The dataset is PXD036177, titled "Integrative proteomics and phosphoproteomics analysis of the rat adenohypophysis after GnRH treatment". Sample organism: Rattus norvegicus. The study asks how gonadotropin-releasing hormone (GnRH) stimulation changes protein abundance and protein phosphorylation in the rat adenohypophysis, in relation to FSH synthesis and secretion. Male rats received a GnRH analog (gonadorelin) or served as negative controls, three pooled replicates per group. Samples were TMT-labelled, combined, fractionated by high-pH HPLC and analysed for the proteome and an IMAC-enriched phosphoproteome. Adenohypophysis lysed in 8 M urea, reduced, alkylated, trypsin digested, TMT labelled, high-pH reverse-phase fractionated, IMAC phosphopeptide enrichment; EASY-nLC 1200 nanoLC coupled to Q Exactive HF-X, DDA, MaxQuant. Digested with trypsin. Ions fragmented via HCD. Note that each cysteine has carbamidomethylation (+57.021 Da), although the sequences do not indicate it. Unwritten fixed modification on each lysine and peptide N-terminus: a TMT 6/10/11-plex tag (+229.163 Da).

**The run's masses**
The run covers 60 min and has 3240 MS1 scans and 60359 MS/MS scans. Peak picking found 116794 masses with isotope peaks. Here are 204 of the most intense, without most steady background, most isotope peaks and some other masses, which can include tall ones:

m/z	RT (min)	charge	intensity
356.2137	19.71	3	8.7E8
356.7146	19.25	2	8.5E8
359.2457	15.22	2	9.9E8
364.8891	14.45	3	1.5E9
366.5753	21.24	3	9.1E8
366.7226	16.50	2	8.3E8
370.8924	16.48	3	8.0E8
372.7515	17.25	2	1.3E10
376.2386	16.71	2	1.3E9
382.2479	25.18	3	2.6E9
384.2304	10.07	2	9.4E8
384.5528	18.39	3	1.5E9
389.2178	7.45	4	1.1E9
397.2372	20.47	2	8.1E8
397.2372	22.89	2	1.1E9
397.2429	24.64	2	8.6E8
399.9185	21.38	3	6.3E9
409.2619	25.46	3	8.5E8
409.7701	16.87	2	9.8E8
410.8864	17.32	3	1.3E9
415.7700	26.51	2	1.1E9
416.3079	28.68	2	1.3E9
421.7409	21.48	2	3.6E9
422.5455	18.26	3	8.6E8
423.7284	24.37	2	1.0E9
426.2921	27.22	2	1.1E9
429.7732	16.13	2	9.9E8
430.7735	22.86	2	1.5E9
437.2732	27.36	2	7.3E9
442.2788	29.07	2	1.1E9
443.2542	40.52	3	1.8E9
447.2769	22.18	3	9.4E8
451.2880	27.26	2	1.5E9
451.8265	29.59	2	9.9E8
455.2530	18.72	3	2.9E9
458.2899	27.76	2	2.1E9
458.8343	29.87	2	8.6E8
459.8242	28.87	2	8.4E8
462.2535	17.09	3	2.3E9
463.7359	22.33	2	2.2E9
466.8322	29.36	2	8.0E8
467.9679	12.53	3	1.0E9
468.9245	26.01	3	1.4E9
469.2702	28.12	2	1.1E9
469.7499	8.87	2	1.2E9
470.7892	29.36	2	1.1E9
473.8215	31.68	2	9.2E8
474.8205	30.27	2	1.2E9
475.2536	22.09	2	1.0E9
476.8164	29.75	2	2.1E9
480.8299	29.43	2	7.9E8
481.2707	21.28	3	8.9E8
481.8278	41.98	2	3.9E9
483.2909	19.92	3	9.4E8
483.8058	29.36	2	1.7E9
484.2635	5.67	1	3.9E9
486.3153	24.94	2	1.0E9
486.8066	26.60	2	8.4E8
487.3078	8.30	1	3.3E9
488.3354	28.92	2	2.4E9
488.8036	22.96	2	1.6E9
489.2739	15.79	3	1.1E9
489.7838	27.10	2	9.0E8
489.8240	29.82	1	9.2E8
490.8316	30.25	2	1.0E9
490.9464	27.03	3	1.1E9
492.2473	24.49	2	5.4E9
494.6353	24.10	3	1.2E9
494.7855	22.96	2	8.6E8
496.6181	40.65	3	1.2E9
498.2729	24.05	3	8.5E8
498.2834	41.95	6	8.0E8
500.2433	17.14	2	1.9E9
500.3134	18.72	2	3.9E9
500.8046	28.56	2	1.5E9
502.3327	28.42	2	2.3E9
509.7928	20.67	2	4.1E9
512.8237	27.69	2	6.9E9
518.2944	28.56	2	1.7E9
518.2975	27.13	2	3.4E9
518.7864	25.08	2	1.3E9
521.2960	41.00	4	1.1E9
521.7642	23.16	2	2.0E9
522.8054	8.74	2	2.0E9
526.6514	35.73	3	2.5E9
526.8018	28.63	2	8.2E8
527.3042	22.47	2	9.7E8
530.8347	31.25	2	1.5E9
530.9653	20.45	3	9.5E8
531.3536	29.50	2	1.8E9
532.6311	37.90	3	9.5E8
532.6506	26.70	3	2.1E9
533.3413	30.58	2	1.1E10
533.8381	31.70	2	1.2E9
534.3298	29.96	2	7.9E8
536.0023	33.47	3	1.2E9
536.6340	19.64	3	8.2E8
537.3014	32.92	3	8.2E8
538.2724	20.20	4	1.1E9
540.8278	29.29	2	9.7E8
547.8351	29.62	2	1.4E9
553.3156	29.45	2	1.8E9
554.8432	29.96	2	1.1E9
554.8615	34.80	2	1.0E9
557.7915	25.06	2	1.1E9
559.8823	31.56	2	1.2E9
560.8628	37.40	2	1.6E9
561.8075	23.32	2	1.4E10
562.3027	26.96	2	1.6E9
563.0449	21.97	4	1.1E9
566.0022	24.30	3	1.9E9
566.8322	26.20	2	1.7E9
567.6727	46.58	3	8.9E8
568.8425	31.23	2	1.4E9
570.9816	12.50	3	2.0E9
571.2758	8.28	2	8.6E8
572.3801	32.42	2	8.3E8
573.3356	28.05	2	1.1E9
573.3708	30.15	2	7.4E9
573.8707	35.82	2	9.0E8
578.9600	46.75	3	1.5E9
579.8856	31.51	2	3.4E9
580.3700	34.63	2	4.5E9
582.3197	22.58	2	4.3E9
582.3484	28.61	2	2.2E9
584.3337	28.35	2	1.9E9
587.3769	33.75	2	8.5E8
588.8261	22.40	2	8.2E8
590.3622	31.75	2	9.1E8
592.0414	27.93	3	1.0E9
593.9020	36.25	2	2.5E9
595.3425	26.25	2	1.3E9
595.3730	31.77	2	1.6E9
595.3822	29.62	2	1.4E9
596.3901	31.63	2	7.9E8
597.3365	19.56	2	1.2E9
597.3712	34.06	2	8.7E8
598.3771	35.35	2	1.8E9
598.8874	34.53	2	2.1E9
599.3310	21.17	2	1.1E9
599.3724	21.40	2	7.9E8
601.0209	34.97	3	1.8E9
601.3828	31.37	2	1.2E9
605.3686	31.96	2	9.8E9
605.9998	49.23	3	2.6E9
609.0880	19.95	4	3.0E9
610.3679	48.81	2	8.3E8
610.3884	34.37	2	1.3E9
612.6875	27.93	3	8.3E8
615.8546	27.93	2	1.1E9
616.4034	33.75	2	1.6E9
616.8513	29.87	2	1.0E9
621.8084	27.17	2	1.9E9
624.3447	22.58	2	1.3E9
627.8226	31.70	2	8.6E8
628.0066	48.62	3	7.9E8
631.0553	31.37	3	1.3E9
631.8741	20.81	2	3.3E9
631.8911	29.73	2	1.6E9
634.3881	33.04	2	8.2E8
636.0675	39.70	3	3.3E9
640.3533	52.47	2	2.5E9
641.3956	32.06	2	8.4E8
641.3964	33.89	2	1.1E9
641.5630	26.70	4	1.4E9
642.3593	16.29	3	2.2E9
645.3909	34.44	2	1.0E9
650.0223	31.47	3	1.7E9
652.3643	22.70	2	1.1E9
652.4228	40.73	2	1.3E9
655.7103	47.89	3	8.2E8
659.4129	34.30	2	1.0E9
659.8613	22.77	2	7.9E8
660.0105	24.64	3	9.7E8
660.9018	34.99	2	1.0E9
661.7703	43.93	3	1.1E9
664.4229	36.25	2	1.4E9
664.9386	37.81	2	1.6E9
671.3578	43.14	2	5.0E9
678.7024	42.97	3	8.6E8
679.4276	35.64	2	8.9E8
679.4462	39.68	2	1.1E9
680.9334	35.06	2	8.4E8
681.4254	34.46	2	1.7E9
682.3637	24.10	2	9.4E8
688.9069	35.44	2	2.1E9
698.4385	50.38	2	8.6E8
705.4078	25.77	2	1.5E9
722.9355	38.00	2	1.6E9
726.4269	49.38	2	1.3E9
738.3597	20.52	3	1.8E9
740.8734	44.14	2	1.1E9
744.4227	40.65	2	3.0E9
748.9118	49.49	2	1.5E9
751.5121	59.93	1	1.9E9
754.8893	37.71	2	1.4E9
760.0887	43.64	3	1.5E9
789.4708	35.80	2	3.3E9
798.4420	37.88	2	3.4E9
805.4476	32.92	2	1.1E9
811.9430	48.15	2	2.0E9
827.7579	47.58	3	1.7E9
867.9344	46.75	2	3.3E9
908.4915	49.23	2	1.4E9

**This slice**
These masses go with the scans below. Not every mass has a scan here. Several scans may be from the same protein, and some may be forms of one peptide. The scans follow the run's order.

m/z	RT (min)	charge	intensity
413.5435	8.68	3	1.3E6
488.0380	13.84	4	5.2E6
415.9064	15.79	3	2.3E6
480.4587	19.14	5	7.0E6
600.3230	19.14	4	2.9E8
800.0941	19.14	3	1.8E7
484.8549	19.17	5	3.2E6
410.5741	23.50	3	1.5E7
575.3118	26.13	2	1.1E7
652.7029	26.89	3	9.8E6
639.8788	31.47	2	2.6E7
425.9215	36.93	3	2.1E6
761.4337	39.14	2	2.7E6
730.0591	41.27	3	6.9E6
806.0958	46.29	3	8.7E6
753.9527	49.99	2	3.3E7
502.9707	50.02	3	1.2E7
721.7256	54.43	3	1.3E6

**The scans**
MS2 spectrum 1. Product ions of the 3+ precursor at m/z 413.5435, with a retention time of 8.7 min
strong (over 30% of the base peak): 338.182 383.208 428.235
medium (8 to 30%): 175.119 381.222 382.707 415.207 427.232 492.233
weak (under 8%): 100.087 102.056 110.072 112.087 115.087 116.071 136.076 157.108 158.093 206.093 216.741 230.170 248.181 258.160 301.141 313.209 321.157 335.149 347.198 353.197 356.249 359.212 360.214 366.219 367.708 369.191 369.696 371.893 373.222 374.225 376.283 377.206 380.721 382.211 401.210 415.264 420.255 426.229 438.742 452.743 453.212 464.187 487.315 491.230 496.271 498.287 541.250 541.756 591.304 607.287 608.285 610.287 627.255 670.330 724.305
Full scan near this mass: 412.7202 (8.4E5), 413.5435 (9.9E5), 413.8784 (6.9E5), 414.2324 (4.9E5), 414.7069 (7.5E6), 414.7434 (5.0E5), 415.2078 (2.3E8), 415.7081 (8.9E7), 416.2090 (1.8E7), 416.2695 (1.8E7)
Fragment ions: 102.056 (immonium E) | 112.087 (immonium R-NH3) | 136.076 (immonium Y) | 157.108 (y1-H2O) | 158.093 (y1-NH3) | 175.119 (y1) | 230.170 (whole tag) | 258.160 (b2++) | 335.149 (y2) | 359.212 (b1) | 452.743 (b5++) | 464.187 (y3) | 487.315 (a2) | 498.287 (b2-NH3) | 627.255 (y4) | 724.305 (y5)
Candidate sequences: {"ERPYECR": "strong, 90%"}

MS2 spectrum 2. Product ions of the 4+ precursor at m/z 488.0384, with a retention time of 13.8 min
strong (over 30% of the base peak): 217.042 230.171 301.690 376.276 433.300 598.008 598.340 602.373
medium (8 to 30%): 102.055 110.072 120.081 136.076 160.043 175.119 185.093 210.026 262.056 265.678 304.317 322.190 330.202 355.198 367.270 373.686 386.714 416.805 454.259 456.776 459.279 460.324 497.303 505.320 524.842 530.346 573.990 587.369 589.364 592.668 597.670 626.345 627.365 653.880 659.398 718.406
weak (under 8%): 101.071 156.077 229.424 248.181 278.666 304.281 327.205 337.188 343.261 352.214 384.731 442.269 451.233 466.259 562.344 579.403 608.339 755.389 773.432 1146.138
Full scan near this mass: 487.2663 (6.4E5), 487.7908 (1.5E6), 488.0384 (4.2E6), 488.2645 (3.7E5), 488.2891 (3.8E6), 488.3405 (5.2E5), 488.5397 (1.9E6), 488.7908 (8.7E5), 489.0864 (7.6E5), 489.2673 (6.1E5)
Fragment ions: 101.071 (immonium Q) | 102.055 (immonium E) | 230.171 (whole tag) | 322.190 (b3++) | 367.270 (y2++) | 376.276 (y1) | 386.714 (b4++) | 416.805 (y3++) | 451.233 (b5++) | 460.324 (y4++) | 497.303 (b2-NH3) | 524.842 (y5++) | 589.364 (y6++) | 626.345 (b3-NH3) | 653.880 (y7++) | 718.406 (y8++) | 755.389 (b4-NH3) | 773.432 (y9-H2O++)
Candidate sequences: {"RQEEEESVKK": "very strong, 99%"}

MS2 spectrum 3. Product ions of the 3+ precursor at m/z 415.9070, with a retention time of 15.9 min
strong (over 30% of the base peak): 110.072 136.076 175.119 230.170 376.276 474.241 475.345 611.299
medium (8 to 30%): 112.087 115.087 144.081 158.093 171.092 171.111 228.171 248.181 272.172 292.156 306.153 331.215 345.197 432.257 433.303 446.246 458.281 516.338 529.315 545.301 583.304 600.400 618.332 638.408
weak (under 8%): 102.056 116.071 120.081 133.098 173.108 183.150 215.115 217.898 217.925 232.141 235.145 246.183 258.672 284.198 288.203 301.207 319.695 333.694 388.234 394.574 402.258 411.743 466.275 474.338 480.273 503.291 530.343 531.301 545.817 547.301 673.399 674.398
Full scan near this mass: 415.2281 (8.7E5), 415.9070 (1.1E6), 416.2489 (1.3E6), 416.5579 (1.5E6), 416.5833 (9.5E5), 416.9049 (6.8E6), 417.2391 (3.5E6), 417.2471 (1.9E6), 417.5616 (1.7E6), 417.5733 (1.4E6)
Fragment ions: 110.072 (immonium H) | 230.170 (whole tag) | 333.694 (b4++) | 376.276 (y1) | 394.574 (precursor-CH4SO+++) | 433.303 (y2) | 458.281 (b2) | 516.338 (y3-CH4SO) | 529.315 (b3)
Candidate sequences: {"LDAHM[+15.9949]GK": "very strong, 98%"}

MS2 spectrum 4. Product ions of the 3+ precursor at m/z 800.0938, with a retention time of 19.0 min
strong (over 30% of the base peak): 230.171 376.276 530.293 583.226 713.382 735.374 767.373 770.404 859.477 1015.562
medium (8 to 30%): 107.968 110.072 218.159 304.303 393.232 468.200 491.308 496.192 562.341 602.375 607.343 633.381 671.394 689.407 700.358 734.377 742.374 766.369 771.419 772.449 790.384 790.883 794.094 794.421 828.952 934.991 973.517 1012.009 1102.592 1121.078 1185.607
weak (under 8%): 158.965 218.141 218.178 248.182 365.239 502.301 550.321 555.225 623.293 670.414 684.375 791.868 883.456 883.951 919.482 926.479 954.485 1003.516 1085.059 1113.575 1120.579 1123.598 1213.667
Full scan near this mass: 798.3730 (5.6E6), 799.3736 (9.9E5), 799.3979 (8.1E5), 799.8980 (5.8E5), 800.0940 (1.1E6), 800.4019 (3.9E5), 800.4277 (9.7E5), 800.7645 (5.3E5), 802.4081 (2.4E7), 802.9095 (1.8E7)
Fragment ions: 110.072 (immonium H) | 230.171 (whole tag) | 365.239 (a1) | 376.276 (y1) | 393.232 (b1) | 491.308 (y2) | 502.301 (a2) | 530.293 (b2) | 550.321 (b5++) | 562.341 (y3) | 607.343 (b6++) | 633.381 (y4) | 713.382 (b8++) | 742.374 (b4) | 770.404 (b9++) | 794.094 (precursor-H2O+++) | 794.421 (precursor-NH3+++) | 828.952 (y11++) | 859.477 (y6) | 883.456 (b11++) | 883.951 (b11++ M+1) | 926.479 (y13-NH3++) | 934.991 (y13++) | 954.485 (b13++) | 973.517 (y7) | 1003.516 (y14++) | 1012.009 (b14++) | 1185.607 (y9) | 1213.667 (b6)
Candidate sequences: {"YHPDKNPDNPEAADK": "very strong, 99%"}

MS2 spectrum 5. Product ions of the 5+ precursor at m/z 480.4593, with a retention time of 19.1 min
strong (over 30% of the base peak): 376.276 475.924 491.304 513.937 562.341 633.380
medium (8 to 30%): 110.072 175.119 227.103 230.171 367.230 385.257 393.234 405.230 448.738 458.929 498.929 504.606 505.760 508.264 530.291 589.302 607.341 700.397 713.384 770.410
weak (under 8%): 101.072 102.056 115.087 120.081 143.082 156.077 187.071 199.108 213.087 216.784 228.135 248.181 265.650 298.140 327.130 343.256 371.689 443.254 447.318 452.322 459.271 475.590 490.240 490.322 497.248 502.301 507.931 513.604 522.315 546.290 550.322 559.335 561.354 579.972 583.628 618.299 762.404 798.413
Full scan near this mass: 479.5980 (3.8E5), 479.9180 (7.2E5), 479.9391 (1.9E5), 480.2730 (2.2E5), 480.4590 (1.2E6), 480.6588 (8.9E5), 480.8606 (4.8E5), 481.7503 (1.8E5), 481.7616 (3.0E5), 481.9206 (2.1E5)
The same neutral mass as scan 4, at another charge and at about the same time. Shared peaks include that scan's b5++, b6++, b8++, b9++, y1, y2, y3 and y4.
Fragment ions: 102.056 (immonium E) | 110.072 (immonium H) | 115.087 (internal-AA-CO) | 143.082 (internal-AA) | 187.071 (internal-AD) | 199.108 (internal-PE-CO) | 213.087 (internal-PD) | 227.103 (internal-PE) | 230.171 (whole tag) | 265.650 (b2++) | 298.140 (internal-PEA) | 327.130 (internal-NPD) | 371.689 (b4++) | 376.276 (y1) | 393.234 (b1) | 405.230 (b6+++) | 475.924 (b8+++) | 491.304 (y2) | 502.301 (a2) | 513.937 (b9+++) | 530.291 (b2) | 546.290 (b10+++) | 550.322 (b5++) | 562.341 (y3) | 589.302 (b11+++) | 607.341 (b6++) | 633.380 (y4) | 713.384 (b8++) | 770.410 (b9++)
Candidate sequences: {"YHPDKNPDNPEAADK": "very strong, 99%"}

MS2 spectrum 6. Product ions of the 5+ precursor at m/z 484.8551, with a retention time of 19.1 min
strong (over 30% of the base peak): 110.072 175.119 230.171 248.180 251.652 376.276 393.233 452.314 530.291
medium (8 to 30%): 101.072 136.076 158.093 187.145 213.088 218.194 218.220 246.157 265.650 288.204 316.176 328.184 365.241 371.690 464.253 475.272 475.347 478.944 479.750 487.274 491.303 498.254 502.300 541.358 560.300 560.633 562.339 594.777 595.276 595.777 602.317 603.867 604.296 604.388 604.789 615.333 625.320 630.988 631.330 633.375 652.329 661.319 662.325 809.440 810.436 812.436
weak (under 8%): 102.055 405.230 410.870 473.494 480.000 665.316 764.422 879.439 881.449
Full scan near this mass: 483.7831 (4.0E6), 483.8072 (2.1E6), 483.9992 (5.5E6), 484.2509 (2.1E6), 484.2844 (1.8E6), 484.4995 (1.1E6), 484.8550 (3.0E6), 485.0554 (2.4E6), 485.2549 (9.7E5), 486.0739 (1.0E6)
Relative to scan 5, the neutral mass is about 21.98 Da heavier. The peaks in common include scan 5's b2, b2++, b4++, b6+++, y1, y2, y3 and y4.
Fragment ions: 110.072 (immonium H) | 136.076 (immonium Y) | 213.088 (internal-PD) | 230.171 (whole tag) | 246.157 (y2++) | 265.650 (b2++) | 365.241 (a1) | 371.690 (b4++) | 376.276 (y1) | 393.233 (b1) | 405.230 (b6+++) | 491.303 (y2) | 498.254 (y7++) | 502.300 (a2) | 530.291 (b2) | 560.300 (y11+++) | 560.633 (y11+++ M+1) | 562.339 (y3) | 595.777 (y9-NH3++) | 604.296 (y9++) | 630.988 (y13+++) | 633.375 (y4) | 661.319 (y10++) | 881.449 (y6)
Candidate sequences: {"YHPDKNPDNPEAADK plus a sodium ion in place of a proton (+21.982 Da), site not determined": "strong, 90%"}

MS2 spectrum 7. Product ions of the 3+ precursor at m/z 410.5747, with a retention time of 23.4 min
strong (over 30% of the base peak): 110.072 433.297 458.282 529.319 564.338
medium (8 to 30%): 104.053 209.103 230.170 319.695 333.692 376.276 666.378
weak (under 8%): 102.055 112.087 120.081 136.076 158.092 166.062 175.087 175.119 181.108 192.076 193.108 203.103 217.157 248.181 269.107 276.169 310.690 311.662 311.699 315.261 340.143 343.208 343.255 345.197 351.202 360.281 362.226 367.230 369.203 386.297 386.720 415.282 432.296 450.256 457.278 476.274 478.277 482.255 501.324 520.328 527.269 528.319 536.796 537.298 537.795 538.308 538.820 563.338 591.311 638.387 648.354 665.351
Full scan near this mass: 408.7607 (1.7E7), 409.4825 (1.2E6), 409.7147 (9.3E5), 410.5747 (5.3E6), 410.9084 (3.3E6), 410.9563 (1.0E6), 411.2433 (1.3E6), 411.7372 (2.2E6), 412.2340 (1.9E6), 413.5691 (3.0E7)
Compared with scan 3, the neutral mass is about 16.00 Da lighter. Shared peaks include scan 3's b2, b3, b4++, y1 and y2.
Fragment ions: 104.053 (immonium M) | 110.072 (immonium H) | 181.108 (internal-AH-CO) | 209.103 (internal-AH) | 230.170 (whole tag) | 269.107 (internal-HM) | 315.261 (a1) | 333.692 (b4++) | 340.143 (internal-AHM) | 343.255 (b1) | 351.202 (y4++) | 376.276 (y1) | 386.720 (y5++) | 433.297 (y2) | 458.282 (b2) | 501.324 (a3) | 529.319 (b3) | 564.338 (y3) | 638.387 (a4) | 666.378 (b4)
Candidate sequences: {"LDAHMGK": "very strong, 99%"}

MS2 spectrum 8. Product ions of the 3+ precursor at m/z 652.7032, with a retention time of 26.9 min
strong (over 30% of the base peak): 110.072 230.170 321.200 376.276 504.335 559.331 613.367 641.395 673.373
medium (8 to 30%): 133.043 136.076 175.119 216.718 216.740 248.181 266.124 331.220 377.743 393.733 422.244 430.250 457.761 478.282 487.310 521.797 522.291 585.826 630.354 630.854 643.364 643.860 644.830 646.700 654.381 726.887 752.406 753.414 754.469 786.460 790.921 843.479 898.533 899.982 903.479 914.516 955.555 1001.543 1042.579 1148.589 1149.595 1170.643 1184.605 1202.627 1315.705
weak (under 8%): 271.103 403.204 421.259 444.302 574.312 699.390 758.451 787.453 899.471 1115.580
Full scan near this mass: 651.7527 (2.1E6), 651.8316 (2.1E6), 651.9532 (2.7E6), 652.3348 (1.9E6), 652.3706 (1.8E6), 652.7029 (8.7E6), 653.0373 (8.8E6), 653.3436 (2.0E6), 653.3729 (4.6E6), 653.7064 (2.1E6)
Fragment ions: 110.072 (immonium H) | 230.170 (whole tag) | 266.124 (internal-HQ) | 321.200 (y3++) | 331.220 (b1) | 376.276 (y1) | 377.743 (y4++) | 421.259 (y5++) | 444.302 (b2) | 478.282 (y7++) | 487.310 (y2-NH3) | 504.335 (y2) | 521.797 (y8++) | 559.331 (b3) | 585.826 (y10++) | 641.395 (y3) | 646.700 (precursor-H2O+++) | 673.373 (b4) | 699.390 (y12++) | 726.887 (b13++) | 786.460 (b5) | 790.921 (b14++) | 843.479 (b6) | 898.533 (y6) | 914.516 (b7) | 955.555 (y7) | 1001.543 (b8) | 1042.579 (y8) | 1170.643 (y10) | 1184.605 (b11-H2O) | 1202.627 (b11) | 1315.705 (b12)
Candidate sequences: {"TIDNLGASGGSLHQK": "very strong, 99%"}

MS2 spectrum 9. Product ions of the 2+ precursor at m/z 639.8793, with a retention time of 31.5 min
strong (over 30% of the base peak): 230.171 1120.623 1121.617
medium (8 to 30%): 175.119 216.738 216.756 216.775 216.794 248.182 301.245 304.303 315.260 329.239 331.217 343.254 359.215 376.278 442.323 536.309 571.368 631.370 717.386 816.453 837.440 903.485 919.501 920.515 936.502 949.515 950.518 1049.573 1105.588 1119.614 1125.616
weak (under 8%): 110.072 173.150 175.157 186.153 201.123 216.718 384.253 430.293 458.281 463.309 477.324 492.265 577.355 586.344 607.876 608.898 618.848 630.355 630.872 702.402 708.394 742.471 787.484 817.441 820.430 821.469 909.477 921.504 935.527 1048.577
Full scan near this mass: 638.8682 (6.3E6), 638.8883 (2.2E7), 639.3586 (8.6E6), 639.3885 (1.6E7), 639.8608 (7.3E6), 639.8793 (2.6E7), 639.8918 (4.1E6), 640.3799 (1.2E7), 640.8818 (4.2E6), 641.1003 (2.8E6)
Fragment ions: 230.171 (whole tag) | 315.260 (a1) | 343.254 (b1) | 376.278 (y1) | 442.323 (b2) | 463.309 (y2) | 571.368 (b3) | 577.355 (y3) | 630.872 (precursor-H2O++) | 631.370 (precursor-NH3++) | 702.402 (b4) | 708.394 (y4) | 816.453 (b5) | 837.440 (y5) | 903.485 (b6) | 936.502 (y6)
Candidate sequences: {"LVEMNSK": "very strong, 99%"}

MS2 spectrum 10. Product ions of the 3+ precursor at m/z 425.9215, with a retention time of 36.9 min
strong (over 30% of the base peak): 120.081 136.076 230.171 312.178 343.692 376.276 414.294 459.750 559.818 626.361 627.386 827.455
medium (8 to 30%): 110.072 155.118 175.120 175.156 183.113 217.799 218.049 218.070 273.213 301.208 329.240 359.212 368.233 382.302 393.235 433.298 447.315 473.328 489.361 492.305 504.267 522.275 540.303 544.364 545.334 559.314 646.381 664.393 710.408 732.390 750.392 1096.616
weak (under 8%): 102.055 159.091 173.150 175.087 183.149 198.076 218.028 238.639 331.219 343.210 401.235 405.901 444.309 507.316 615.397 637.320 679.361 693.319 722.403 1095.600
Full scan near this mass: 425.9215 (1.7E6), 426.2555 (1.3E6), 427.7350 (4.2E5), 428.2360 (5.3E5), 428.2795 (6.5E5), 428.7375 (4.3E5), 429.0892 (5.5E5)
Fragment ions: 230.171 (whole tag) | 273.213 (a1) | 301.208 (b1) | 376.276 (y1) | 473.328 (y2) | 544.364 (y3) | 732.390 (b5)
Candidate sequences: {"ATLGCAPK": "weak, 50%", "something else": "weak, 50%"}

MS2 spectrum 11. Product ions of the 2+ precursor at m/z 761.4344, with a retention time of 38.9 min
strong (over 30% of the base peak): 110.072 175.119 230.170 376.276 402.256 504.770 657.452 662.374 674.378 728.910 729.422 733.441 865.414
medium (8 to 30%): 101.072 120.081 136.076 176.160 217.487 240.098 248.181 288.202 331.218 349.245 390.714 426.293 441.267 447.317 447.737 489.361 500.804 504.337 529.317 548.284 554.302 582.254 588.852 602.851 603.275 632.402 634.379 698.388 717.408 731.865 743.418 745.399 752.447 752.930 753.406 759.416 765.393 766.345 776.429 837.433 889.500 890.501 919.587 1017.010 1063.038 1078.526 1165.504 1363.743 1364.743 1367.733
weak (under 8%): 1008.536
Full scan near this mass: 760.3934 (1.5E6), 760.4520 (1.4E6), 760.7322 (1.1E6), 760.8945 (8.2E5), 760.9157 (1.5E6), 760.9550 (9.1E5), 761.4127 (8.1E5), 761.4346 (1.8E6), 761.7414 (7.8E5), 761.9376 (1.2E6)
Fragment ions: 136.076 (immonium Y) | 230.170 (whole tag) | 331.218 (a1) | 376.276 (y1) | 489.361 (y2) | 603.275 (b3) | 657.452 (y4) | 766.345 (b4) | 865.414 (b5) | 919.587 (y6)
Candidate sequences: {"EEDYVPALK": "very strong, 99%"}

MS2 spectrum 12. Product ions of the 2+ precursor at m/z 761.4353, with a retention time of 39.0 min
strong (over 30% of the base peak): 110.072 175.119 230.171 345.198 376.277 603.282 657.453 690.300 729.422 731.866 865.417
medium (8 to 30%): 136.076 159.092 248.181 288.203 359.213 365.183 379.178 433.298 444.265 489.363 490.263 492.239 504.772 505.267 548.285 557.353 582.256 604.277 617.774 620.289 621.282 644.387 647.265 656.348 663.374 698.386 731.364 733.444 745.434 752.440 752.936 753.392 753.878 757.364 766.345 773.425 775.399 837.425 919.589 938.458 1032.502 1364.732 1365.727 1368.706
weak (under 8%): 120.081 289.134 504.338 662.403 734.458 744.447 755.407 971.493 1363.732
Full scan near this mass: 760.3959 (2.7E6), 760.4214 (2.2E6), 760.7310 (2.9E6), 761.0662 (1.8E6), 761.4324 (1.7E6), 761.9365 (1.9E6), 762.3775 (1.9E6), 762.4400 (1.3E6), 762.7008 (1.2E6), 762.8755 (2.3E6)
The same precursor as scan 11 and at about the same time. Recurring here: that scan's b3, b4, b5, y1, y2, y4 and y6.
Fragment ions: 136.076 (immonium Y) | 230.171 (whole tag) | 359.213 (b1) | 376.277 (y1) | 489.363 (y2) | 603.282 (b3) | 657.453 (y4) | 752.440 (precursor-H2O++) | 752.936 (precursor-H2O++ M+1) | 766.345 (b4) | 837.425 (a5) | 865.417 (b5) | 919.589 (y6)
Candidate sequences: {"EEDYVPALK": "very strong, 99%"}

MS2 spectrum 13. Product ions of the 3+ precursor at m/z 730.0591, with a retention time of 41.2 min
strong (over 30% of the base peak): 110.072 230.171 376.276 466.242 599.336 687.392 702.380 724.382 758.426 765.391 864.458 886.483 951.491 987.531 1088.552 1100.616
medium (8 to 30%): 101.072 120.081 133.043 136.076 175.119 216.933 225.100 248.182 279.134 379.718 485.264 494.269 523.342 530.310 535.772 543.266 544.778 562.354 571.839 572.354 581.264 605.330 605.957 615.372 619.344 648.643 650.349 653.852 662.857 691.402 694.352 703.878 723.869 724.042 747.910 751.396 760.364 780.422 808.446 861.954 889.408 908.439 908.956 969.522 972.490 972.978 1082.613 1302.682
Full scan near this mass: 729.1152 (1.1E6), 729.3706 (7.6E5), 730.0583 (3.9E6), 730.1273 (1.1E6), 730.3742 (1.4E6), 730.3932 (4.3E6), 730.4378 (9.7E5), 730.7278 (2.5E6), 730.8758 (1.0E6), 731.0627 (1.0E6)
Fragment ions: 101.072 (immonium Q) | 110.072 (immonium H) | 120.081 (immonium F) | 175.119 (y1) | 225.100 (internal-HS) | 230.171 (whole tag) | 466.242 (y4) | 535.772 (y10-H2O++) | 544.778 (y10++) | 581.264 (y5) | 619.344 (b9++) | 653.852 (b10-H2O++) | 662.857 (b10++) | 687.392 (b4) | 694.352 (y6) | 703.878 (b11-NH3++) | 724.382 (precursor-NH3+++) | 747.910 (b12++) | 751.396 (y14++) | 758.426 (b5) | 765.391 (y7) | 864.458 (y8) | 886.483 (b6) | 951.491 (y9) | 969.522 (b7-H2O) | 987.531 (b7) | 1082.613 (b8-H2O) | 1088.552 (y10) | 1100.616 (b8) | 1302.682 (y12)
Candidate sequences: {"TLQDAQTLHSVAIDSGFR": "very strong, 99%"}

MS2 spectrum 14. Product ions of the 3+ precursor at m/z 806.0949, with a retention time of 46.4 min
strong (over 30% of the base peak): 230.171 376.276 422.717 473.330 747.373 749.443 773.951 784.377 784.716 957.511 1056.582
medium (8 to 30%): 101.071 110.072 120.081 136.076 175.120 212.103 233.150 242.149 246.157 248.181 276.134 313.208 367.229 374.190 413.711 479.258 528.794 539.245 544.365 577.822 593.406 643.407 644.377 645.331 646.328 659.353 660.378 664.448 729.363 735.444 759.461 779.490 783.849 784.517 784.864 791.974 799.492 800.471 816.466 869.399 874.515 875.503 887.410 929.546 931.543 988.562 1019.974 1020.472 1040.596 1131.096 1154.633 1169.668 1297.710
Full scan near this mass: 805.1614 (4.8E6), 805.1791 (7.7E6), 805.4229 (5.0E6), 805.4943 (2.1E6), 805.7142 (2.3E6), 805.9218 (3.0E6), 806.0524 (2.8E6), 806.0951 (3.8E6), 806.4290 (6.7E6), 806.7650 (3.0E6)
Fragment ions: 101.071 (immonium Q) | 230.171 (whole tag) | 233.150 (y2) | 646.328 (b4) | 729.363 (b5-H2O) | 747.373 (b5) | 957.511 (b7) | 1056.582 (b8) | 1169.668 (b9) | 1297.710 (b10)
Candidate sequences: {"EATDTPIVIQPASATETTQLT": "strong, 90%"}

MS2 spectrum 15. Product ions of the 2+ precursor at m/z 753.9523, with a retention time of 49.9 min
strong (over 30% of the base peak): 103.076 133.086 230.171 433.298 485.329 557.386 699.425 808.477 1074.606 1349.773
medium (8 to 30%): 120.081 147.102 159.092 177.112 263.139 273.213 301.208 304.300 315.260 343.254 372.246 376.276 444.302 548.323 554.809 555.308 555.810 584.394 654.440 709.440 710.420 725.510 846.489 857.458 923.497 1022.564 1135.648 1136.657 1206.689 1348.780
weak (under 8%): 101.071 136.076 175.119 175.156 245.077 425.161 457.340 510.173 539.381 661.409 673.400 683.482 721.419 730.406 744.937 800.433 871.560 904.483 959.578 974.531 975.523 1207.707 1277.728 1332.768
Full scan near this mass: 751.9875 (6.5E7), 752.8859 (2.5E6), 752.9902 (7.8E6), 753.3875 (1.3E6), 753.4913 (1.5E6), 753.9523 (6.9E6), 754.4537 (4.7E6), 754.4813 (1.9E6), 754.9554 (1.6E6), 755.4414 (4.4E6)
Fragment ions: 120.081 (immonium F) | 230.171 (whole tag) | 273.213 (a1) | 301.208 (b1) | 372.246 (b2) | 376.276 (y1) | 433.298 (y2) | 457.340 (a3) | 485.329 (b3) | 548.323 (y3) | 584.394 (b4) | 661.409 (y4) | 699.425 (b5) | 744.937 (precursor-H2O++) | 808.477 (y5) | 846.489 (b6) | 923.497 (y6) | 959.578 (b7) | 1022.564 (y7) | 1074.606 (b8) | 1135.648 (y8) | 1136.657 (y8 M+1) | 1206.689 (y9)
Candidate sequences: {"AALVDFLDGK": "very strong, 99%"}

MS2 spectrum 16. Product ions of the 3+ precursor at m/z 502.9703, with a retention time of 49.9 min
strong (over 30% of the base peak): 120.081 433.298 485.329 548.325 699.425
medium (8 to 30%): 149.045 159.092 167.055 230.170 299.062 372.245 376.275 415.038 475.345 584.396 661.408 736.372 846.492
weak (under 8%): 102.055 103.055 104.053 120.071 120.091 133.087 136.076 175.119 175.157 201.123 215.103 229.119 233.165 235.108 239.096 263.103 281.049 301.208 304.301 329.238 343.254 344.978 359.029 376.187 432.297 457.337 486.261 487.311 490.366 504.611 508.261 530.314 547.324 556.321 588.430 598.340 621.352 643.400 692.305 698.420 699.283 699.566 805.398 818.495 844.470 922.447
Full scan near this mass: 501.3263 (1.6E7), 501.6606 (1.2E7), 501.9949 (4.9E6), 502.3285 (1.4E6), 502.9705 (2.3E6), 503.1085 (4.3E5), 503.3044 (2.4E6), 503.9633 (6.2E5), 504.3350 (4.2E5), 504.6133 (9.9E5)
The same neutral mass as scan 15, at another charge and at about the same time. Recurring here: that scan's b3, b4, b5, b6, y1, y2, y3 and y4.
Fragment ions: 120.081 (immonium F) | 201.123 (internal-LD-CO) | 215.103 (internal-VD) | 229.119 (internal-LD) | 230.170 (whole tag) | 235.108 (internal-DF-CO) | 263.103 (internal-DF) | 301.208 (b1) | 372.245 (b2) | 376.187 (internal-DFL) | 376.275 (y1) | 433.298 (y2) | 457.337 (a3) | 485.329 (b3) | 530.314 (y3-H2O) | 548.325 (y3) | 584.396 (b4) | 643.400 (y4-H2O) | 661.408 (y4) | 699.425 (b5) | 818.495 (a6) | 846.492 (b6)
Candidate sequences: {"AALVDFLDGK": "very strong, 99%"}

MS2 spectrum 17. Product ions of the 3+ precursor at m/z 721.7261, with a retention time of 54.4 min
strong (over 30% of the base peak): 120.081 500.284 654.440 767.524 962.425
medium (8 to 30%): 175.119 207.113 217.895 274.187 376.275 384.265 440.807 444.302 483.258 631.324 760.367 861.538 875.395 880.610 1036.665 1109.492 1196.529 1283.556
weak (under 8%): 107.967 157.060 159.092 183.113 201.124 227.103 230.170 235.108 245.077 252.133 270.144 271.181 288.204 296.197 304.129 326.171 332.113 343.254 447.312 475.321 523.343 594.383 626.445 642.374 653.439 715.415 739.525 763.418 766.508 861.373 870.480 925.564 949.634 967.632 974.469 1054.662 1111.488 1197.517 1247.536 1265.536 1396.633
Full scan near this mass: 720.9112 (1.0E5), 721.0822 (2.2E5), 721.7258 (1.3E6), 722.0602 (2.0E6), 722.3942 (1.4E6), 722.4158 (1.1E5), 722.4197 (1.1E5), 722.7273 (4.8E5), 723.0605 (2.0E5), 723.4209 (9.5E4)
Fragment ions: 120.081 (immonium F) | 175.119 (y1) | 183.113 (internal-LS-H2O) | 201.124 (internal-LS) | 207.113 (internal-SF-CO) | 227.103 (internal-PE) | 230.170 (whole tag) | 235.108 (internal-SF) | 245.077 (internal-DE) | 274.187 (y2) | 326.171 (internal-PEV) | 343.254 (b1) | 444.302 (b2) | 483.258 (y4-NH3) | 500.284 (y4) | 523.343 (b3-H2O) | 626.445 (a4) | 631.324 (y5) | 654.440 (b4) | 739.525 (a5) | 760.367 (y6) | 767.524 (b5) | 875.395 (y7) | 880.610 (b6) | 949.634 (b7-H2O) | 962.425 (y8) | 967.632 (b7) | 1036.665 (b8-H2O) | 1054.662 (b8) | 1109.492 (y9) | 1196.529 (y10) | 1265.536 (y11-H2O) | 1283.556 (y11) | 1396.633 (y12)
Candidate sequences: {"LTPLLLSSFSDEMPEVR": "very strong, 99%"}

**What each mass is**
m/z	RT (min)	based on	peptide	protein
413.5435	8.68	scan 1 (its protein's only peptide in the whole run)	ERPYECR	ZNF418 (rests on one peptide)
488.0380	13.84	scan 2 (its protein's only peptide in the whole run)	RQEEEESVKK	Ythdf2 (rests on one peptide)
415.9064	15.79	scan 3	LDAHM[+15.9949]GK	Skic3
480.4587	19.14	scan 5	YHPDKNPDNPEAADK	Dnajc5
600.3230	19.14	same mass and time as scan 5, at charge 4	YHPDKNPDNPEAADK	Dnajc5
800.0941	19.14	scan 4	YHPDKNPDNPEAADK	Dnajc5
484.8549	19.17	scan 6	YHPDKNPDNPEAADK and a sodium ion in place of a proton (+21.982 Da), position not fixed by the fragments	Dnajc5
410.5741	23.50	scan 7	LDAHMGK	Skic3
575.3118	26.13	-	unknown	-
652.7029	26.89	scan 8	TIDNLGASGGSLHQK	Skic3
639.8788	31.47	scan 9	LVEMNSK	Skic3
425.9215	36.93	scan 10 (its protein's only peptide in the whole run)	ATLGCAPK (only a guess)	Msl3b, if the peptide is right (rests on one peptide)
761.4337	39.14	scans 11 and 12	EEDYVPALK	Skic3
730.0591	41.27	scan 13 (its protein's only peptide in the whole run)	TLQDAQTLHSVAIDSGFR	Tyw3 (rests on one peptide)
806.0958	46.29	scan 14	EATDTPIVIQPASATETTQLT	Dnajc5
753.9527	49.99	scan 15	AALVDFLDGK	Skic3
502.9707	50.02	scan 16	AALVDFLDGK	Skic3
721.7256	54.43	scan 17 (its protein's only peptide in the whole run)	LTPLLLSSFSDEMPEVR	Dnaaf5 (rests on one peptide)

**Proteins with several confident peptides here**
- Scans 3, 7, 8, 9, 11, 12, 15 and 16: 5 peptides of SKI3 subunit of superkiller complex (Skic3, D3ZL50). These scans cover residues 264-270, 335-349, 488-494, 662-670 and 682-691 of its 1563 residues.
- Scans 4, 5, 6 and 14: 2 peptides of DnaJ homolog subfamily C member 5 (Dnajc5, P60905). These scans cover residues 42-56 and 165-185 of its 198 residues.